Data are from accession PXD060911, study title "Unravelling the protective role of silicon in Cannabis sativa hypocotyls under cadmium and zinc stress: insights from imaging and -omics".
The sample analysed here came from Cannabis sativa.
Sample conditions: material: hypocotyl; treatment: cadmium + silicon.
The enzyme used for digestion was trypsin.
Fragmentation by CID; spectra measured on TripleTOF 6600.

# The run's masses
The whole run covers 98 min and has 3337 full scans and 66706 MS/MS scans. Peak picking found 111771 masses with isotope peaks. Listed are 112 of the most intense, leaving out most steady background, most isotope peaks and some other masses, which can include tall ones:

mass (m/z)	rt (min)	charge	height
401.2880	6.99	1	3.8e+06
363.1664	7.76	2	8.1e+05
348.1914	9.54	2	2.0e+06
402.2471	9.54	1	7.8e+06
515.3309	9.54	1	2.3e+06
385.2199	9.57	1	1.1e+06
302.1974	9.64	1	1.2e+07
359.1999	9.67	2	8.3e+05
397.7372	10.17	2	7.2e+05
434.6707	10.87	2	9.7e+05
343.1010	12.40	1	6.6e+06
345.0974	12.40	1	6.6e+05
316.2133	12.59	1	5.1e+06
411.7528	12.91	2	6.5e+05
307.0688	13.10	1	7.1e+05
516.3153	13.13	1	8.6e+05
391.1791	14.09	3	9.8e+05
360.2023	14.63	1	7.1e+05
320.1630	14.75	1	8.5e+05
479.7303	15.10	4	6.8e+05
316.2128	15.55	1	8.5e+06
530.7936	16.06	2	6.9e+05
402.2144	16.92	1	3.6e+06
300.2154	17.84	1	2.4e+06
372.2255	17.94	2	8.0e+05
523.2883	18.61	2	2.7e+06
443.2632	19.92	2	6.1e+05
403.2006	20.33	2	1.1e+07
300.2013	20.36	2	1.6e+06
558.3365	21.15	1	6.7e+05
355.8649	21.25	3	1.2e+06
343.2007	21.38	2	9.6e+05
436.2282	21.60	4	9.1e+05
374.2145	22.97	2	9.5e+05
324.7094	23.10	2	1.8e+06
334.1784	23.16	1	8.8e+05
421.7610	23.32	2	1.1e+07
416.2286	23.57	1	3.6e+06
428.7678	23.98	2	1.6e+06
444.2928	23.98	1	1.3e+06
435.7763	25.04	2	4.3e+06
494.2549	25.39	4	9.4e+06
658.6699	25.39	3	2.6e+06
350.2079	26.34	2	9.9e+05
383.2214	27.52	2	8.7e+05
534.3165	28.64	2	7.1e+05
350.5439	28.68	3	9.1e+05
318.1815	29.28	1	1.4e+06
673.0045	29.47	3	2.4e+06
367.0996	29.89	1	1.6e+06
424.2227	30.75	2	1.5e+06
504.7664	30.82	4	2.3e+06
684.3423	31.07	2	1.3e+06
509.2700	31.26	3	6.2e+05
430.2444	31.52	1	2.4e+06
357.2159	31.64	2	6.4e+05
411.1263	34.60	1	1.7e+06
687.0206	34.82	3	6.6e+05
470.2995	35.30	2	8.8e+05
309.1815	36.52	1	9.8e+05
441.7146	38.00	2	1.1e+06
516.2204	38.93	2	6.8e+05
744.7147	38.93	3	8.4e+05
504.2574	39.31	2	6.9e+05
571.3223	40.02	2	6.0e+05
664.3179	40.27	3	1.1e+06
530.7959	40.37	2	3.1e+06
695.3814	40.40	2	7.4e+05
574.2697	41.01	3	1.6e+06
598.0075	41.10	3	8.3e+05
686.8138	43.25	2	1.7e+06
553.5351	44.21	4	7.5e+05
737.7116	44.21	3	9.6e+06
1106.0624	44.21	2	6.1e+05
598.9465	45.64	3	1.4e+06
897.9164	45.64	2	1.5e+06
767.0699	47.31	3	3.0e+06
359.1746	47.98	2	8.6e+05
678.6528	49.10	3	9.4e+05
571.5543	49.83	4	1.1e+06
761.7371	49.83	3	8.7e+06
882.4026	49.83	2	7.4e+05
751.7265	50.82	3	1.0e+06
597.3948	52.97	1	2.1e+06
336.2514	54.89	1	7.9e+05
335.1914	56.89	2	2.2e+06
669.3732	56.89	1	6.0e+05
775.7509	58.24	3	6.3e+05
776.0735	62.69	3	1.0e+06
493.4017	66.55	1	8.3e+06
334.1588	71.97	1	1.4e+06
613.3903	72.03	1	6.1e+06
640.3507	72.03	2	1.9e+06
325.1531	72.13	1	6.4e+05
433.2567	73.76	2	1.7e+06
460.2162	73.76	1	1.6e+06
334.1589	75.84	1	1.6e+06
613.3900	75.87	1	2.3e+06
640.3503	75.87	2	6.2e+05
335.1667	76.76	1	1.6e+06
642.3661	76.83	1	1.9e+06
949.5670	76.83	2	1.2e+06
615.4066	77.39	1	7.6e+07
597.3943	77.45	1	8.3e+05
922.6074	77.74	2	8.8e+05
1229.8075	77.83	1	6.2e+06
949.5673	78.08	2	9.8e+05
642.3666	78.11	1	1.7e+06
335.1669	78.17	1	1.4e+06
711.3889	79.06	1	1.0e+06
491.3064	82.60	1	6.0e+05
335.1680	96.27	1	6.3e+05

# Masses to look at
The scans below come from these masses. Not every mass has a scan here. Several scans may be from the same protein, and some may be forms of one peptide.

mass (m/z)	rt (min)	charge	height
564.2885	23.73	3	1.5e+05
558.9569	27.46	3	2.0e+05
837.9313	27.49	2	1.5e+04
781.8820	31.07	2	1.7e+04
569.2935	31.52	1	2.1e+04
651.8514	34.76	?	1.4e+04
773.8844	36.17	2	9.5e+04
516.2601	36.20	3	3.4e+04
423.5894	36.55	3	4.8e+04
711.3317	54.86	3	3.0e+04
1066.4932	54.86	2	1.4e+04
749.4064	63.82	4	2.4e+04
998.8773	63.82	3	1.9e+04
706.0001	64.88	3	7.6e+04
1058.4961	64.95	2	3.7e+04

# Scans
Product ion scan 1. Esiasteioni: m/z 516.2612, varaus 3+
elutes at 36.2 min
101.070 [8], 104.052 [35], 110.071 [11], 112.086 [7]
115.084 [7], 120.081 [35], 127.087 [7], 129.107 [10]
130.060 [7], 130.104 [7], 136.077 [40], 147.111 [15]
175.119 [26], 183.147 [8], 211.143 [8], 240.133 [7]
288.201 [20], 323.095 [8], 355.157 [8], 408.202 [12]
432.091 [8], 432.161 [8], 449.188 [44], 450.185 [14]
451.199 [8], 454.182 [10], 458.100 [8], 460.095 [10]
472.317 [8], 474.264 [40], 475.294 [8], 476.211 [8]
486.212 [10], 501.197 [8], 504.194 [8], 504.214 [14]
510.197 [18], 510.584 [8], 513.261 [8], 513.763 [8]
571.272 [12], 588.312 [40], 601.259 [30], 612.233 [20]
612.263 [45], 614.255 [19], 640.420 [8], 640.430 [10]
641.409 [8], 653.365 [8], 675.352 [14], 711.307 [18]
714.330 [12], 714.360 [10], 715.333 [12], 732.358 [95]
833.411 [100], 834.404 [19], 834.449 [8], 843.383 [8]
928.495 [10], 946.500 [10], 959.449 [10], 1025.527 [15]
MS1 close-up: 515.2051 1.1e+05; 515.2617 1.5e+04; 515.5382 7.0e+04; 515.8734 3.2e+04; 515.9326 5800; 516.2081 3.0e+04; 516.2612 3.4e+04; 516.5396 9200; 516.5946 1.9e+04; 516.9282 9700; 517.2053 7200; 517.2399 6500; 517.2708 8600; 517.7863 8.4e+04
Candidates, best first:
- MGDISPLTGSNGEIR 99%
Ion assignments:
104.05 → imm(M)
112.09 → imm(R-NH3)
175.12 → y1
211.14 → int PL
288.20 → y2
408.20 → y8-H2O 2+
474.26 → y4
504.21 → b5
510.58 → prec-NH3 3+
513.76 → y10-NH3 2+
588.31 → y5
601.26 → b6
675.35 → y6
714.36 → b7
715.33 → y7-NH3
732.36 → y7
833.41 → y8
928.50 → y9-H2O
946.50 → y9
959.45 → b10
1025.53 → y10-H2O

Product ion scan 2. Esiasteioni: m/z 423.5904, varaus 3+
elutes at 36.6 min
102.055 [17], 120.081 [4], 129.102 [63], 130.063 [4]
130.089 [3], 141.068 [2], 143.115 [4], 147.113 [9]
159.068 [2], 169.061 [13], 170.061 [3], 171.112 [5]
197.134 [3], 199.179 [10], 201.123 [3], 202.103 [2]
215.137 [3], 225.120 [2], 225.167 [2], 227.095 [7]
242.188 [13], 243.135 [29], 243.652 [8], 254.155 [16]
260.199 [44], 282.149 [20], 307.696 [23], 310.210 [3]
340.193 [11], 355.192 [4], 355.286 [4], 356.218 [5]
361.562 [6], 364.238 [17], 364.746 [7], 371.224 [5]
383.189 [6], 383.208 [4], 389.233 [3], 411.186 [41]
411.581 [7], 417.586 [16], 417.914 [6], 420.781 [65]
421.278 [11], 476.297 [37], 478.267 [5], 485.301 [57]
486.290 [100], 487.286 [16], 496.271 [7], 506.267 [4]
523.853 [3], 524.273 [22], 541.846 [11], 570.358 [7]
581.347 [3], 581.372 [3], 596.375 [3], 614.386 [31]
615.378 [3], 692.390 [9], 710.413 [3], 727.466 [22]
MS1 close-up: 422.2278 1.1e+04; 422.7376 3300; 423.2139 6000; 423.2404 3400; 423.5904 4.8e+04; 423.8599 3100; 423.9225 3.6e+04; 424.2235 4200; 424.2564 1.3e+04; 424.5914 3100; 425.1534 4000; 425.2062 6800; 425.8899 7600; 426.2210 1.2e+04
Candidates, best first:
- EGLEILKPELK 99%
Ion assignments:
102.06 → a1
129.10 → y1-H2O
147.11 → y1
169.06 → b2-H2O
171.11 → int GL
215.14 → int LE-CO
242.19 → y2-H2O
243.14 → int LE
243.65 → y4 2+
260.20 → y2
282.15 → b3-H2O
307.70 → y5 2+
356.22 → int LEI
361.56 → y9 3+
364.24 → y6 2+
371.22 → y3-H2O
389.23 → y3
411.19 → b4-H2O
417.59 → prec-H2O 3+
417.91 → prec-NH3 3+
420.78 → y7 2+
476.30 → y8-H2O 2+
485.30 → y8 2+
486.29 → y4
496.27 → b9-H2O 2+
524.27 → b5-H2O
541.85 → y9 2+
570.36 → y10 2+
596.38 → y5-H2O
614.39 → y5
727.47 → y6

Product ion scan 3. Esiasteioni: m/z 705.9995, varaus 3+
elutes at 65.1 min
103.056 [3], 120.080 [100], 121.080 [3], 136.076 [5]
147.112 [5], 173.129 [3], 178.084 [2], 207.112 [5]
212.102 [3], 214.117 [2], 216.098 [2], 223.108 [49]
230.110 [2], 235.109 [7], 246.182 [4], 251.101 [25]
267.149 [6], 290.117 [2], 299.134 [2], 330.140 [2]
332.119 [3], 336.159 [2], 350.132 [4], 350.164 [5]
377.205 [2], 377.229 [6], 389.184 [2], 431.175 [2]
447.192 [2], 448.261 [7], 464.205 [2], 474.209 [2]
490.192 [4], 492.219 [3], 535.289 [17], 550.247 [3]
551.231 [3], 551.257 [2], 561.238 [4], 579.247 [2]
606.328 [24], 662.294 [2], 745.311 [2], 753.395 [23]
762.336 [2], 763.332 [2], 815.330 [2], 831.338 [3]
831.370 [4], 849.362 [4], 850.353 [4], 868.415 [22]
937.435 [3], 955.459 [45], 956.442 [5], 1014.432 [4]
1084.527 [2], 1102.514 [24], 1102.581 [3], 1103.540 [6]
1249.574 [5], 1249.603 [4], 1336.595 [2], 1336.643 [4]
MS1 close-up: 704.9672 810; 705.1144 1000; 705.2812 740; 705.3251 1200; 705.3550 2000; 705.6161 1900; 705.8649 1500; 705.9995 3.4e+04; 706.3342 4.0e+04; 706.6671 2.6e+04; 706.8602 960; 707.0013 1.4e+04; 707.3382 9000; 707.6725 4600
Candidates, best first:
- SYVNSQTSFFSDFASAMVK 99%
Ion assignments:
120.08 → imm(F)
136.08 → imm(Y)
147.11 → y1
207.11 → int SF-CO
214.12 → int VN
216.10 → int SQ
223.11 → a2
235.11 → int SF
246.18 → y2
251.10 → b2
290.12 → int SAM
330.14 → int NSQ
350.13 → int FSD
377.21 → y7 2+
377.23 → y3
389.18 → int SAMV
447.19 → b4-NH3
448.26 → y4
464.21 → b4
535.29 → y5
606.33 → y6
753.40 → y7
762.34 → b7-H2O
763.33 → b7-NH3
849.36 → b8-H2O
850.35 → b8-NH3
868.42 → y8
937.44 → y9-H2O
955.46 → y9
1014.43 → b9
1084.53 → y10-H2O
1102.51 → y10
1249.60 → y11
1336.64 → y12

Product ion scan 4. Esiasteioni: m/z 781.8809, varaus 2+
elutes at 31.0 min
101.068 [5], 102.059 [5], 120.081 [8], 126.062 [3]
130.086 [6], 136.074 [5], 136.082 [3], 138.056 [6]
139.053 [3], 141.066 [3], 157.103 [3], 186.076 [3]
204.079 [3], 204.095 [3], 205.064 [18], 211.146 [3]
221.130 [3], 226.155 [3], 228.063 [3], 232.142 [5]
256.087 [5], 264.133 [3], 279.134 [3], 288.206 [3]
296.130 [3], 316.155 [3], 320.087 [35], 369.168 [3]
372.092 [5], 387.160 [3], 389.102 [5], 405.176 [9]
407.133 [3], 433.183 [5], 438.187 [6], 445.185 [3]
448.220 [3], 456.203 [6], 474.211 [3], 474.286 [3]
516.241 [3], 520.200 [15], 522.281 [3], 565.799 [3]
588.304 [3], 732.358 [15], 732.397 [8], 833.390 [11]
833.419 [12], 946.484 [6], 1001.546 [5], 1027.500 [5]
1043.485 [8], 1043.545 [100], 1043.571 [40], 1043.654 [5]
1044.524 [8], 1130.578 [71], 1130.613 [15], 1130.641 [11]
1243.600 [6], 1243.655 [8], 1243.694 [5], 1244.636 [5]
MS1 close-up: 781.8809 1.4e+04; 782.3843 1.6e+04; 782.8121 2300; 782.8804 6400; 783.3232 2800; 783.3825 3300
Against scan 1, this peptide measures about 15.99 Da heavier. Recurring here: scan 1's y2, y5, y7, y8 and y9. Moved by the same mass: that scan's b5 to 520.20.
Candidates, best first:
- M(ox)GDISPLTGSNGEIR 99%
Ion assignments:
141.07 → b2-CH4SO
205.06 → b2
211.15 → int PL
288.21 → y2
320.09 → b3
405.18 → a4
433.18 → b4
520.20 → b5
522.28 → y10 2+
565.80 → y11 2+
588.30 → y5
732.36 → y7
833.42 → y8
946.48 → y9
1043.55 → y10
1130.58 → y11
1243.66 → y12

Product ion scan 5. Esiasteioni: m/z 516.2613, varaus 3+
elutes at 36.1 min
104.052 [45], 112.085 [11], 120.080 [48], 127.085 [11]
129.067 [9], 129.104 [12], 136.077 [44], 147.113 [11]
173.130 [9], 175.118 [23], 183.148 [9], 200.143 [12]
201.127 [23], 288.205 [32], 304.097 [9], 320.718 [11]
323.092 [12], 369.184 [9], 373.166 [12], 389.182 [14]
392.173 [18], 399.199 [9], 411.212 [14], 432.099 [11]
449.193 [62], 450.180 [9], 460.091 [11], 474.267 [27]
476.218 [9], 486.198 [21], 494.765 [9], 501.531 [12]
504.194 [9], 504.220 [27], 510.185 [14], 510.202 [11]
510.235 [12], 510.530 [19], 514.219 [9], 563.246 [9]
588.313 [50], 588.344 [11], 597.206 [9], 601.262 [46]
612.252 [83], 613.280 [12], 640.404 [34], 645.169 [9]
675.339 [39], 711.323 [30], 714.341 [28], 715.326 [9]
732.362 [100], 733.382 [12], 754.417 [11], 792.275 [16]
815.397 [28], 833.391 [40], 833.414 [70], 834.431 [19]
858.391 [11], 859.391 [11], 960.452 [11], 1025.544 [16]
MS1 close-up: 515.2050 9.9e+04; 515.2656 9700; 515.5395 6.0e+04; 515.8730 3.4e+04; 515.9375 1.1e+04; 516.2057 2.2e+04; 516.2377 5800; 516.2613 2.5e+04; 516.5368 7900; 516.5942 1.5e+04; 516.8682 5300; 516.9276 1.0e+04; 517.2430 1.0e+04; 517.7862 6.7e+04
Same precursor as scan 1 and at about the same time. The peaks in common include that scan's b6, y1, y2, y4, y5, y6, y7 and y8.
Candidates, best first:
- MGDISPLTGSNGEIR 99%
Ion assignments:
104.05 → imm(M)
175.12 → y1
288.21 → y2
304.10 → b3
474.27 → y4
476.22 → a5
486.20 → b5-H2O
504.22 → b5
588.31 → y5
601.26 → b6
675.34 → y6
714.34 → b7
715.33 → y7-NH3
732.36 → y7
815.40 → b8
833.41 → y8
1025.54 → y10-H2O

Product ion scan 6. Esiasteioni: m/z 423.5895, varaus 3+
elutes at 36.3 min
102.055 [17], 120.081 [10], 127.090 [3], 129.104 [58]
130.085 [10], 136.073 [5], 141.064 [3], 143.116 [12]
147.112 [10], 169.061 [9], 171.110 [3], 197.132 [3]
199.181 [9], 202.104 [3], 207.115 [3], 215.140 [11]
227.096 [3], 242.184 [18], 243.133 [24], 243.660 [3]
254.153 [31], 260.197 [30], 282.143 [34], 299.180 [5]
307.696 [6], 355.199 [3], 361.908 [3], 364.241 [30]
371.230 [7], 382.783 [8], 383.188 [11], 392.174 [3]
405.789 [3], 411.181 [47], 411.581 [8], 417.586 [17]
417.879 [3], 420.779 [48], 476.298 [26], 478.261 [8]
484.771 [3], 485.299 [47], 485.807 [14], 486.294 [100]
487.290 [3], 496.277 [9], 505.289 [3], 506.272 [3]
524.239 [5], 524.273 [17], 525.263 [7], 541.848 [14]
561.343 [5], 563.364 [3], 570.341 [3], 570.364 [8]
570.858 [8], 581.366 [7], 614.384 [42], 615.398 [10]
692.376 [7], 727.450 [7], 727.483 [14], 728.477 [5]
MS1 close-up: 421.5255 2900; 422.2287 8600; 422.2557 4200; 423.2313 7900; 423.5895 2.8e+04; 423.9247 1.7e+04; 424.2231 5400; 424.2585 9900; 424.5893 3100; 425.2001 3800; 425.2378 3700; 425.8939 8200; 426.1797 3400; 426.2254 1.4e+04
Same precursor as scan 2 and at about the same time. Recurring here: that scan's y5, y5 2+, y6, y6 2+, y7 2+, y8 2+, y9 2+ and y10 2+.
Candidates, best first:
- EGLEILKPELK 99%
Ion assignments:
102.06 → a1
129.10 → y1-H2O
130.09 → y1-NH3
147.11 → y1
169.06 → b2-H2O
215.14 → int LE-CO
243.13 → int LE
260.20 → y2
282.14 → b3-H2O
299.18 → y5-NH3 2+
307.70 → y5 2+
355.20 → int KPE
364.24 → y6 2+
371.23 → y3-H2O
411.18 → b4-H2O
417.59 → prec-H2O 3+
420.78 → y7 2+
476.30 → y8-H2O 2+
485.30 → y8 2+
486.29 → y4
496.28 → b9-H2O 2+
505.29 → b9 2+
524.27 → b5-H2O
541.85 → y9 2+
561.34 → y10-H2O 2+
570.36 → y10 2+
614.38 → y5
727.48 → y6

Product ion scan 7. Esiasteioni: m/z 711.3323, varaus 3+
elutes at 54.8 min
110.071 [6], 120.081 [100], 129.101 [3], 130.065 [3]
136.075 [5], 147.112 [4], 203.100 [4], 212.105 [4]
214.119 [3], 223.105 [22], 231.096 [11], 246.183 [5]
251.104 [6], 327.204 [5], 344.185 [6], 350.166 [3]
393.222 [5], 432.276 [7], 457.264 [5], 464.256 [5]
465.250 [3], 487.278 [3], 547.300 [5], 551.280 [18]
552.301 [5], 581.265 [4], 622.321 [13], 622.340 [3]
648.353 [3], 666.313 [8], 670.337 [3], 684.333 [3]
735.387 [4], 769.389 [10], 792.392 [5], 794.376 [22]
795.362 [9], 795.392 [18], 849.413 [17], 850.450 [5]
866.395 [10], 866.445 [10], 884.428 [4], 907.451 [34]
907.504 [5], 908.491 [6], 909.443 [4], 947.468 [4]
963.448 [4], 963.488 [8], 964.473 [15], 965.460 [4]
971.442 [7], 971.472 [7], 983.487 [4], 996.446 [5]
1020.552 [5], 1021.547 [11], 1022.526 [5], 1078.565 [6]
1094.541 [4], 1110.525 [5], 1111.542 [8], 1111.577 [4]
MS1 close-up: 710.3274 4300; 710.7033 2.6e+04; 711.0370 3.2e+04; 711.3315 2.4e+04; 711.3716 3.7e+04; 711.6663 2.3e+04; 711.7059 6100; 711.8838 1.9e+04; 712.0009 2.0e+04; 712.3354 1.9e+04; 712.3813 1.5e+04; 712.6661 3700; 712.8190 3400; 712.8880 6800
Against scan 3, this peptide measures about 16.00 Da heavier. Recurring here: that scan's b2, y1 and y2. Moved by the same mass: that scan's y3 to 393.22, y4 to 464.26, y5 to 551.28, y6 to 622.32, y7 to 769.39.
Candidates, best first:
- SYVNSQTSFFSDFASAM(ox)VK 99%
Ion assignments:
120.08 → imm(F)
129.10 → y1-H2O
136.08 → imm(Y)
147.11 → y1
214.12 → int VN
223.11 → a2
246.18 → y2
251.10 → b2
350.17 → b3
393.22 → y3
464.26 → y4
551.28 → y5
622.32 → y6
769.39 → y7
866.40 → y8-H2O
884.43 → y8
907.45 → y9-CH4SO
971.44 → y9
996.45 → b9-H2O

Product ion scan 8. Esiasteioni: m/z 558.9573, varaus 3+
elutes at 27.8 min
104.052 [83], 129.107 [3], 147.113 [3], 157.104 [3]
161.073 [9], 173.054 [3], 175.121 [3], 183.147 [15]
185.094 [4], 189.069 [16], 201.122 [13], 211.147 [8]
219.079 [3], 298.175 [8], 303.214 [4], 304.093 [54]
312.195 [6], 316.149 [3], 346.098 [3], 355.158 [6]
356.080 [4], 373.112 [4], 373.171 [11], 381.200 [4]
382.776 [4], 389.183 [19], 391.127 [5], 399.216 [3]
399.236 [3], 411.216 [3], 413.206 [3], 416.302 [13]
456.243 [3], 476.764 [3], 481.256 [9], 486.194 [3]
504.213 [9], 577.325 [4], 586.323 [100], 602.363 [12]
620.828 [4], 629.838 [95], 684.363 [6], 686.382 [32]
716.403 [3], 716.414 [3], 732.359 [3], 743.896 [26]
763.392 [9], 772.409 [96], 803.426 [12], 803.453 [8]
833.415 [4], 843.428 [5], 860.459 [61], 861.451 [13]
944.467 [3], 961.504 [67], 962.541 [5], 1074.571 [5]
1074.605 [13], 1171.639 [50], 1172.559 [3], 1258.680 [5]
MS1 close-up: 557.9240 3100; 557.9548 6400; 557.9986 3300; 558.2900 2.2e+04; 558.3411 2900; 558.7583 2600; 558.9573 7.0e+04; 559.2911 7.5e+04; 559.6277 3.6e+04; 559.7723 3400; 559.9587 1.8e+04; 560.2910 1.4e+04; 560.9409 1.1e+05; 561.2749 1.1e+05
Relative to scan 5, this peptide measures about 128.09 Da heavier. Shared peaks include that scan's b3 and b5. Moved by the same mass: scan 5's y1 to 303.21 (y2 here), y2 to 416.30 (y3 here), y4 to 602.36 (y5 here), y5 to 716.40 (y6 here), y6 to 803.43 (y7 here).
Candidates, best first:
- MGDISPLTGSNGEIRK 99%
Ion assignments:
104.05 → imm(M)
147.11 → y1
161.07 → a2
173.05 → int GD
189.07 → b2
201.12 → int IS
298.18 → int ISP
303.21 → y2
304.09 → b3
316.15 → int DIS
373.17 → int GDIS
399.24 → int EIR
413.21 → int DISP
416.30 → y3
456.24 → int PLTGS
481.26 → y9 2+
504.21 → b5
577.33 → y11-H2O 2+
586.32 → y11 2+
602.36 → y5
620.83 → y12-H2O 2+
629.84 → y12 2+
686.38 → y13 2+
716.40 → y6
743.90 → y14 2+
763.39 → y15-H2O 2+
772.41 → y15 2+
803.43 → y7
843.43 → y8-NH3
860.46 → y8
944.47 → y9-NH3
961.50 → y9
1171.64 → y11
1258.68 → y12

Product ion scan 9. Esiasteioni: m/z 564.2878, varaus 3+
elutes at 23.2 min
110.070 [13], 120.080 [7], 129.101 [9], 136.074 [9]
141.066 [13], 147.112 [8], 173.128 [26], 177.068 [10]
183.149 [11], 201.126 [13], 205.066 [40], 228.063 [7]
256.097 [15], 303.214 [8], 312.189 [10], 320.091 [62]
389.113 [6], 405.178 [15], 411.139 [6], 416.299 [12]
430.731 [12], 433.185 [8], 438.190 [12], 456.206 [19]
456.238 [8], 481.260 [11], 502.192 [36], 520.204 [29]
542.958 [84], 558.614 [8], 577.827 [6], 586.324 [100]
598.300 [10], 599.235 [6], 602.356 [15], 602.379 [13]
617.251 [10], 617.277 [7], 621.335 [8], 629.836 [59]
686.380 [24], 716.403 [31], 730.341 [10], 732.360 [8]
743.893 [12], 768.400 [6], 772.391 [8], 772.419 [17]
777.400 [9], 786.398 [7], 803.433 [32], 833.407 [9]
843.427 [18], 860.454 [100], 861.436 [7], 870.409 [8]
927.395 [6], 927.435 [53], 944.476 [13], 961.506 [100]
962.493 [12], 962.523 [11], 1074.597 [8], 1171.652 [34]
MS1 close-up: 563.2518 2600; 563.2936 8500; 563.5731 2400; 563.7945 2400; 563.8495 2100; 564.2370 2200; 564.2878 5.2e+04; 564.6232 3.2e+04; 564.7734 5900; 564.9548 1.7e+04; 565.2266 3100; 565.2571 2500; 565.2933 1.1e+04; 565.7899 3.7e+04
Compared with scan 8, the neutral mass is about 15.99 Da heavier. The peaks in common include scan 8's y9, y9 2+, y11, y11 2+, y12 2+, y13 2+, y14 2+ and y15 2+. Shifted by that mass: that scan's b2 to 205.07, b3 to 320.09, b5 to 520.20.
Candidates, best first:
- M(ox)GDISPLTGSNGEIRK 99%
Ion assignments:
129.10 → y1-H2O
141.07 → b2-CH4SO
147.11 → y1
177.07 → a2
205.07 → b2
303.21 → y2
312.19 → int PLT
320.09 → b3
416.30 → y3
430.73 → y8 2+
456.21 → b5-CH4SO
481.26 → y9 2+
502.19 → b5-H2O
520.20 → b5
558.61 → prec-NH3 3+
586.32 → y11 2+
602.36 → y5
617.25 → b6
621.34 → y12-NH3 2+
629.84 → y12 2+
686.38 → y13 2+
716.40 → y6
730.34 → b7
743.89 → y14 2+
772.42 → y15 2+
786.40 → y7-NH3
803.43 → y7
843.43 → y8-NH3
860.45 → y8
870.41 → b9-H2O
944.48 → y9-NH3
961.51 → y9
1074.60 → y10
1171.65 → y11

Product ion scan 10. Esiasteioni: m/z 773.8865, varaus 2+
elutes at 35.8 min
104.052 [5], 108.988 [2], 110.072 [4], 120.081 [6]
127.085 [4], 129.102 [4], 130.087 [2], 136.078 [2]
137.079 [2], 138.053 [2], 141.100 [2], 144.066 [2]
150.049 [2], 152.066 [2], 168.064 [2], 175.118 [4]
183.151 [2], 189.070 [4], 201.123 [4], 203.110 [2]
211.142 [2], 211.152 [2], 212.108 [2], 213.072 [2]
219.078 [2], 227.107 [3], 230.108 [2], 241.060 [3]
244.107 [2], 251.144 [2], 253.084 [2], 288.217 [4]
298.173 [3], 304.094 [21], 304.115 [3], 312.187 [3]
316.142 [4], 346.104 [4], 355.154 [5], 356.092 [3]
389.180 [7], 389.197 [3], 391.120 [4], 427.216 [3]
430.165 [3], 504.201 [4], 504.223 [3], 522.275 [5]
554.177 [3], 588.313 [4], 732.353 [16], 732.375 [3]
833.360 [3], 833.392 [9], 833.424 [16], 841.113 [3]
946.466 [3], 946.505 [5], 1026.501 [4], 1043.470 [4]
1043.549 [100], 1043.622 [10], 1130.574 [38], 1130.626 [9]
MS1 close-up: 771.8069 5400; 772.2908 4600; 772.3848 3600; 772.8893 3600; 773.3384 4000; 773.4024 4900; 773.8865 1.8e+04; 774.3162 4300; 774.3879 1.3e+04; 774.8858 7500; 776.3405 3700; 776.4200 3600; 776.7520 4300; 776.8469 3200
Same neutral mass as scan 1, in a different charge state and at about the same time. The peaks in common include scan 1's y1, y5, y7, y8 and y9.
Candidates, best first:
- MGDISPLTGSNGEIR 99%
Ion assignments:
104.05 → imm(M)
175.12 → y1
189.07 → b2
201.12 → int IS
211.14 → int PL
304.09 → b3
522.28 → y10 2+
588.31 → y5
732.35 → y7
833.42 → y8
946.51 → y9
1043.55 → y10
1130.57 → y11

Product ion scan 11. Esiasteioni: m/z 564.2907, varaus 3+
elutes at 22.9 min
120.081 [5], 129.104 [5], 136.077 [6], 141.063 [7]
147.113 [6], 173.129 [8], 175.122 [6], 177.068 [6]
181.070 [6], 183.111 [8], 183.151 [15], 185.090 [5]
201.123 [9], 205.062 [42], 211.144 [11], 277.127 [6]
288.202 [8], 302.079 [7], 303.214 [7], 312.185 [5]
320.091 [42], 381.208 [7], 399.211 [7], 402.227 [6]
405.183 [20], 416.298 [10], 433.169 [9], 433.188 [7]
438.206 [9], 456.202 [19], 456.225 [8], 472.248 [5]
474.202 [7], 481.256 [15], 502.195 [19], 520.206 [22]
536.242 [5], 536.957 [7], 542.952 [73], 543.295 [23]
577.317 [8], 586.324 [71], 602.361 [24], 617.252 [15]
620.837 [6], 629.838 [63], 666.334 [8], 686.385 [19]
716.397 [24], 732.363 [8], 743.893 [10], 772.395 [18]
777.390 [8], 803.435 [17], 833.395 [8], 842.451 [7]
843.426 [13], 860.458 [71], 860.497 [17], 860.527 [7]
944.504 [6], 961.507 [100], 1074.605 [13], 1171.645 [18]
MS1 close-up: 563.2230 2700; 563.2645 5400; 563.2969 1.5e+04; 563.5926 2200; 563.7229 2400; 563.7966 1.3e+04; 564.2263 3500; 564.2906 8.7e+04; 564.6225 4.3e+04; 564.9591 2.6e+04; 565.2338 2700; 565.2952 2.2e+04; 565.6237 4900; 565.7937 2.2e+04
The same precursor as scan 9 and at about the same time. Recurring here: scan 9's y9, y9 2+, y10, y11, y11 2+, y12 2+, y13 2+ and y14 2+.
Candidates, best first:
- M(ox)GDISPLTGSNGEIRK 99%
Ion assignments:
129.10 → y1-H2O
147.11 → y1
173.13 → int IS-CO
177.07 → a2
183.11 → int IS-H2O
185.09 → int SP
201.12 → int IS
205.06 → b2
211.14 → int PL
302.08 → b3-H2O
303.21 → y2
320.09 → b3
402.23 → y7 2+
416.30 → y3
433.17 → b4
472.25 → y9-H2O 2+
481.26 → y9 2+
502.20 → b5-H2O
520.21 → b5
542.95 → prec-CH4SO 3+
577.32 → y11-H2O 2+
586.32 → y11 2+
602.36 → y5
617.25 → b6
620.84 → y12-H2O 2+
629.84 → y12 2+
686.39 → y13 2+
716.40 → y6
743.89 → y14 2+
772.40 → y15 2+
803.44 → y7
842.45 → y8-H2O
843.43 → y8-NH3
860.46 → y8
961.51 → y9
1074.61 → y10
1171.65 → y11

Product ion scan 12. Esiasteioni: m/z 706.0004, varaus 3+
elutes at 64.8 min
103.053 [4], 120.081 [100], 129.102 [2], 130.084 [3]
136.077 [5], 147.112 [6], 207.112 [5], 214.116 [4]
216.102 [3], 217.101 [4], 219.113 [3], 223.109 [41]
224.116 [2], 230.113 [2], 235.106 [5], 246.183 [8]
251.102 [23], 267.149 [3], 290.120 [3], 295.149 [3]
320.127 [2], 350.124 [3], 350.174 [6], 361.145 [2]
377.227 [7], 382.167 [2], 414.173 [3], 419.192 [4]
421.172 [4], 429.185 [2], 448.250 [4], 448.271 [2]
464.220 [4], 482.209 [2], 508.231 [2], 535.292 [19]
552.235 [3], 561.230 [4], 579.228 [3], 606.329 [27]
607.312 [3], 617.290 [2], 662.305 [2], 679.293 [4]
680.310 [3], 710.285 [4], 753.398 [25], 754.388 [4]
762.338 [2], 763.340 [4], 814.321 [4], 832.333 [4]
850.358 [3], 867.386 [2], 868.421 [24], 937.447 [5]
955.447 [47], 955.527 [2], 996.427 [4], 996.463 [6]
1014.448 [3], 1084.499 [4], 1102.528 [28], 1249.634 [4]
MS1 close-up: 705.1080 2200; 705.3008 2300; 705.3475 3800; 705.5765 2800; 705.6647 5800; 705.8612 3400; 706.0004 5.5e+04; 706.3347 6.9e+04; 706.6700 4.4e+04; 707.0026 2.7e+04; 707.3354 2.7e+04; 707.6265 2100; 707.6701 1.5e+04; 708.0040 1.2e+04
Same precursor as scan 3 and at about the same time. The peaks in common include scan 3's y3, y4, y5, y6, y7, y8, y9 and y10.
Candidates, best first:
- SYVNSQTSFFSDFASAMVK 99%
Ion assignments:
120.08 → imm(F)
129.10 → y1-H2O
130.08 → y1-NH3
136.08 → imm(Y)
147.11 → y1
207.11 → int SF-CO
219.11 → int FA
223.11 → a2
230.11 → int QT
235.11 → int SF
246.18 → y2
251.10 → b2
290.12 → int SAM
295.15 → y6-NH3 2+
350.17 → b3
377.23 → y3
421.17 → int SDFA
448.25 → y4
464.22 → b4
535.29 → y5
606.33 → y6
679.29 → b6
753.40 → y7
762.34 → b7-H2O
763.34 → b7-NH3
850.36 → b8-NH3
867.39 → b8
868.42 → y8
937.45 → y9-H2O
955.45 → y9
996.43 → b9-H2O
1014.45 → b9
1084.50 → y10-H2O
1102.53 → y10

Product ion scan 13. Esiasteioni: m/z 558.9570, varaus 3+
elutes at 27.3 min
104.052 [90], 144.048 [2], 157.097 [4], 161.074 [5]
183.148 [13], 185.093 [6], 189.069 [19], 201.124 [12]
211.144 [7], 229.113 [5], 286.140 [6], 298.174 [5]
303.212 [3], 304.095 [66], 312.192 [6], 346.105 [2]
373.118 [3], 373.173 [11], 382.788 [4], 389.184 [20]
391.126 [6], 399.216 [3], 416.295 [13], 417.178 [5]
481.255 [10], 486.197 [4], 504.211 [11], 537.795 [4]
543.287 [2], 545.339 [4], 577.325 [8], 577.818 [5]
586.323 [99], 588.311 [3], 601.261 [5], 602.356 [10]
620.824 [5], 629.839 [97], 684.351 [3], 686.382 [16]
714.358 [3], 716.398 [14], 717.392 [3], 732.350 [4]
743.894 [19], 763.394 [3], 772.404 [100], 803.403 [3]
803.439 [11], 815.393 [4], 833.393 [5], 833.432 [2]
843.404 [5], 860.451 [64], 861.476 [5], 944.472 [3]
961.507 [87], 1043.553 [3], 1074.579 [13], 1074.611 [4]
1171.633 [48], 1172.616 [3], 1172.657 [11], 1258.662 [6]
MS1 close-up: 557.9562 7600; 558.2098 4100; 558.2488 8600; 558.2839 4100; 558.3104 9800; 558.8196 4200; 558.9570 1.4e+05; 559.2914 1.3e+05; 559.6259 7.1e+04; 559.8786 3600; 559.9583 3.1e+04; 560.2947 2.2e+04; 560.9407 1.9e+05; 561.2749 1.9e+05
The same precursor as scan 8. The peaks in common include scan 8's y9 2+, y11, y11 2+, y12, y12 2+, y13 2+, y14 2+ and y15 2+.
Candidates, best first:
- MGDISPLTGSNGEIRK 99%
Ion assignments:
104.05 → imm(M)
157.10 → int SP-CO
161.07 → a2
183.15 → int PL-CO
185.09 → int SP
189.07 → b2
201.12 → int IS
211.14 → int PL
286.14 → int GDI
298.17 → int ISP
303.21 → y2
304.10 → b3
312.19 → int PLT
373.17 → int GDIS
389.18 → a4
416.30 → y3
417.18 → b4
481.26 → y9 2+
486.20 → b5-H2O
504.21 → b5
537.80 → y10 2+
545.34 → y4
577.33 → y11-H2O 2+
577.82 → y11-NH3 2+
586.32 → y11 2+
601.26 → b6
602.36 → y5
620.82 → y12-H2O 2+
629.84 → y12 2+
686.38 → y13 2+
716.40 → y6
743.89 → y14 2+
763.39 → y15-H2O 2+
772.40 → y15 2+
803.44 → y7
815.39 → b8
860.45 → y8
944.47 → y9-NH3
961.51 → y9
1074.58 → y10
1171.63 → y11
1258.66 → y12

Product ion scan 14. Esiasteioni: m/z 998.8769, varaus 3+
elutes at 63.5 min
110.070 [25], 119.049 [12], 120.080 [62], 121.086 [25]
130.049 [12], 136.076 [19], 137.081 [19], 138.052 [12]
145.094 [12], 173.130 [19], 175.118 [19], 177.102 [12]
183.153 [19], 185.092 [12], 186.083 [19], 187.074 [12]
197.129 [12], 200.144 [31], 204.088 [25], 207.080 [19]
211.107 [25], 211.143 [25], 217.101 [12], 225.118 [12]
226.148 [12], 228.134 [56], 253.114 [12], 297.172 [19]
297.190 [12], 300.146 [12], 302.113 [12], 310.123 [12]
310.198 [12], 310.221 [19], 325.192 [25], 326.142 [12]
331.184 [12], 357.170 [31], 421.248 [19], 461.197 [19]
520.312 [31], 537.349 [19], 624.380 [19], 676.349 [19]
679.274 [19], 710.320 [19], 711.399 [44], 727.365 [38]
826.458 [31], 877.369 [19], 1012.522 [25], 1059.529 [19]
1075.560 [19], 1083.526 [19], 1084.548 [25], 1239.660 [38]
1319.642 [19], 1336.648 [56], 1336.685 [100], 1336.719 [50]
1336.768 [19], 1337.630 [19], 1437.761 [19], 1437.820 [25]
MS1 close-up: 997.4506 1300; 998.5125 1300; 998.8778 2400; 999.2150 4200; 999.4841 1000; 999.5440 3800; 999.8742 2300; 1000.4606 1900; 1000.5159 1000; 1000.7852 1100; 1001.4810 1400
Candidates, best first:
- LNPLVSSLSLYDIAATPGVAADVSHINTR 90%
Ion assignments:
110.07 → imm(H)
136.08 → imm(Y)
175.12 → y1
200.14 → a2
211.11 → b2-NH3
228.13 → b2
297.19 → a3
325.19 → b3
421.25 → b4-NH3
520.31 → b5-NH3
537.35 → b5
624.38 → b6
711.40 → b7
826.46 → y7
1012.52 → y9
1239.66 → y12
1336.69 → y13
1437.76 → y14

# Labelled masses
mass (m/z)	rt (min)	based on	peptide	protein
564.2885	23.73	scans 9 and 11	M(ox)GDISPLTGSNGEIRK	Peroxidase (A0A803NSN1)
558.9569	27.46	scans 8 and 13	MGDISPLTGSNGEIRK	Peroxidase (A0A803NSN1)
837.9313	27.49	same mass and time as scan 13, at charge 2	MGDISPLTGSNGEIRK	Peroxidase (A0A803NSN1)
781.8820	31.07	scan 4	M(ox)GDISPLTGSNGEIR	Peroxidase (A0A803NSN1)
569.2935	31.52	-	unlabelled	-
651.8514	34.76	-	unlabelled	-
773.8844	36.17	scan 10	MGDISPLTGSNGEIR	Peroxidase (A0A803NSN1)
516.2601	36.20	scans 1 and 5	MGDISPLTGSNGEIR	Peroxidase (A0A803NSN1)
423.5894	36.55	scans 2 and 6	EGLEILKPELK	Malate dehydrogenase (A0AB40ECL3)
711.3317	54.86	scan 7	SYVNSQTSFFSDFASAM(ox)VK	Peroxidase (A0A803NSN1)
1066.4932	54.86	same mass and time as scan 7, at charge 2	SYVNSQTSFFSDFASAM(ox)VK	Peroxidase (A0A803NSN1)
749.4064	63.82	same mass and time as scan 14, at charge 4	LNPLVSSLSLYDIAATPGVAADVSHINTR	Malate dehydrogenase (A0AB40ECL3)
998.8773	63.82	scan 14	LNPLVSSLSLYDIAATPGVAADVSHINTR	Malate dehydrogenase (A0AB40ECL3)
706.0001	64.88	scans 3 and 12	SYVNSQTSFFSDFASAMVK	Peroxidase (A0A803NSN1)
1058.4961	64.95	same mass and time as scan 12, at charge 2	SYVNSQTSFFSDFASAMVK	Peroxidase (A0A803NSN1)

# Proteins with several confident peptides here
- Scans 1, 3, 4, 5, 7, 8, 9, 10, 11, 12 and 13: 3 peptides of Peroxidase (A0A803NSN1). These scans cover residues 275-309 of its 315 residues.
- Scans 2, 6 and 14: 2 peptides of Malate dehydrogenase (LOC115697281, A0AB40ECL3). These scans cover residues 58-86 and 326-336 of its 349 residues.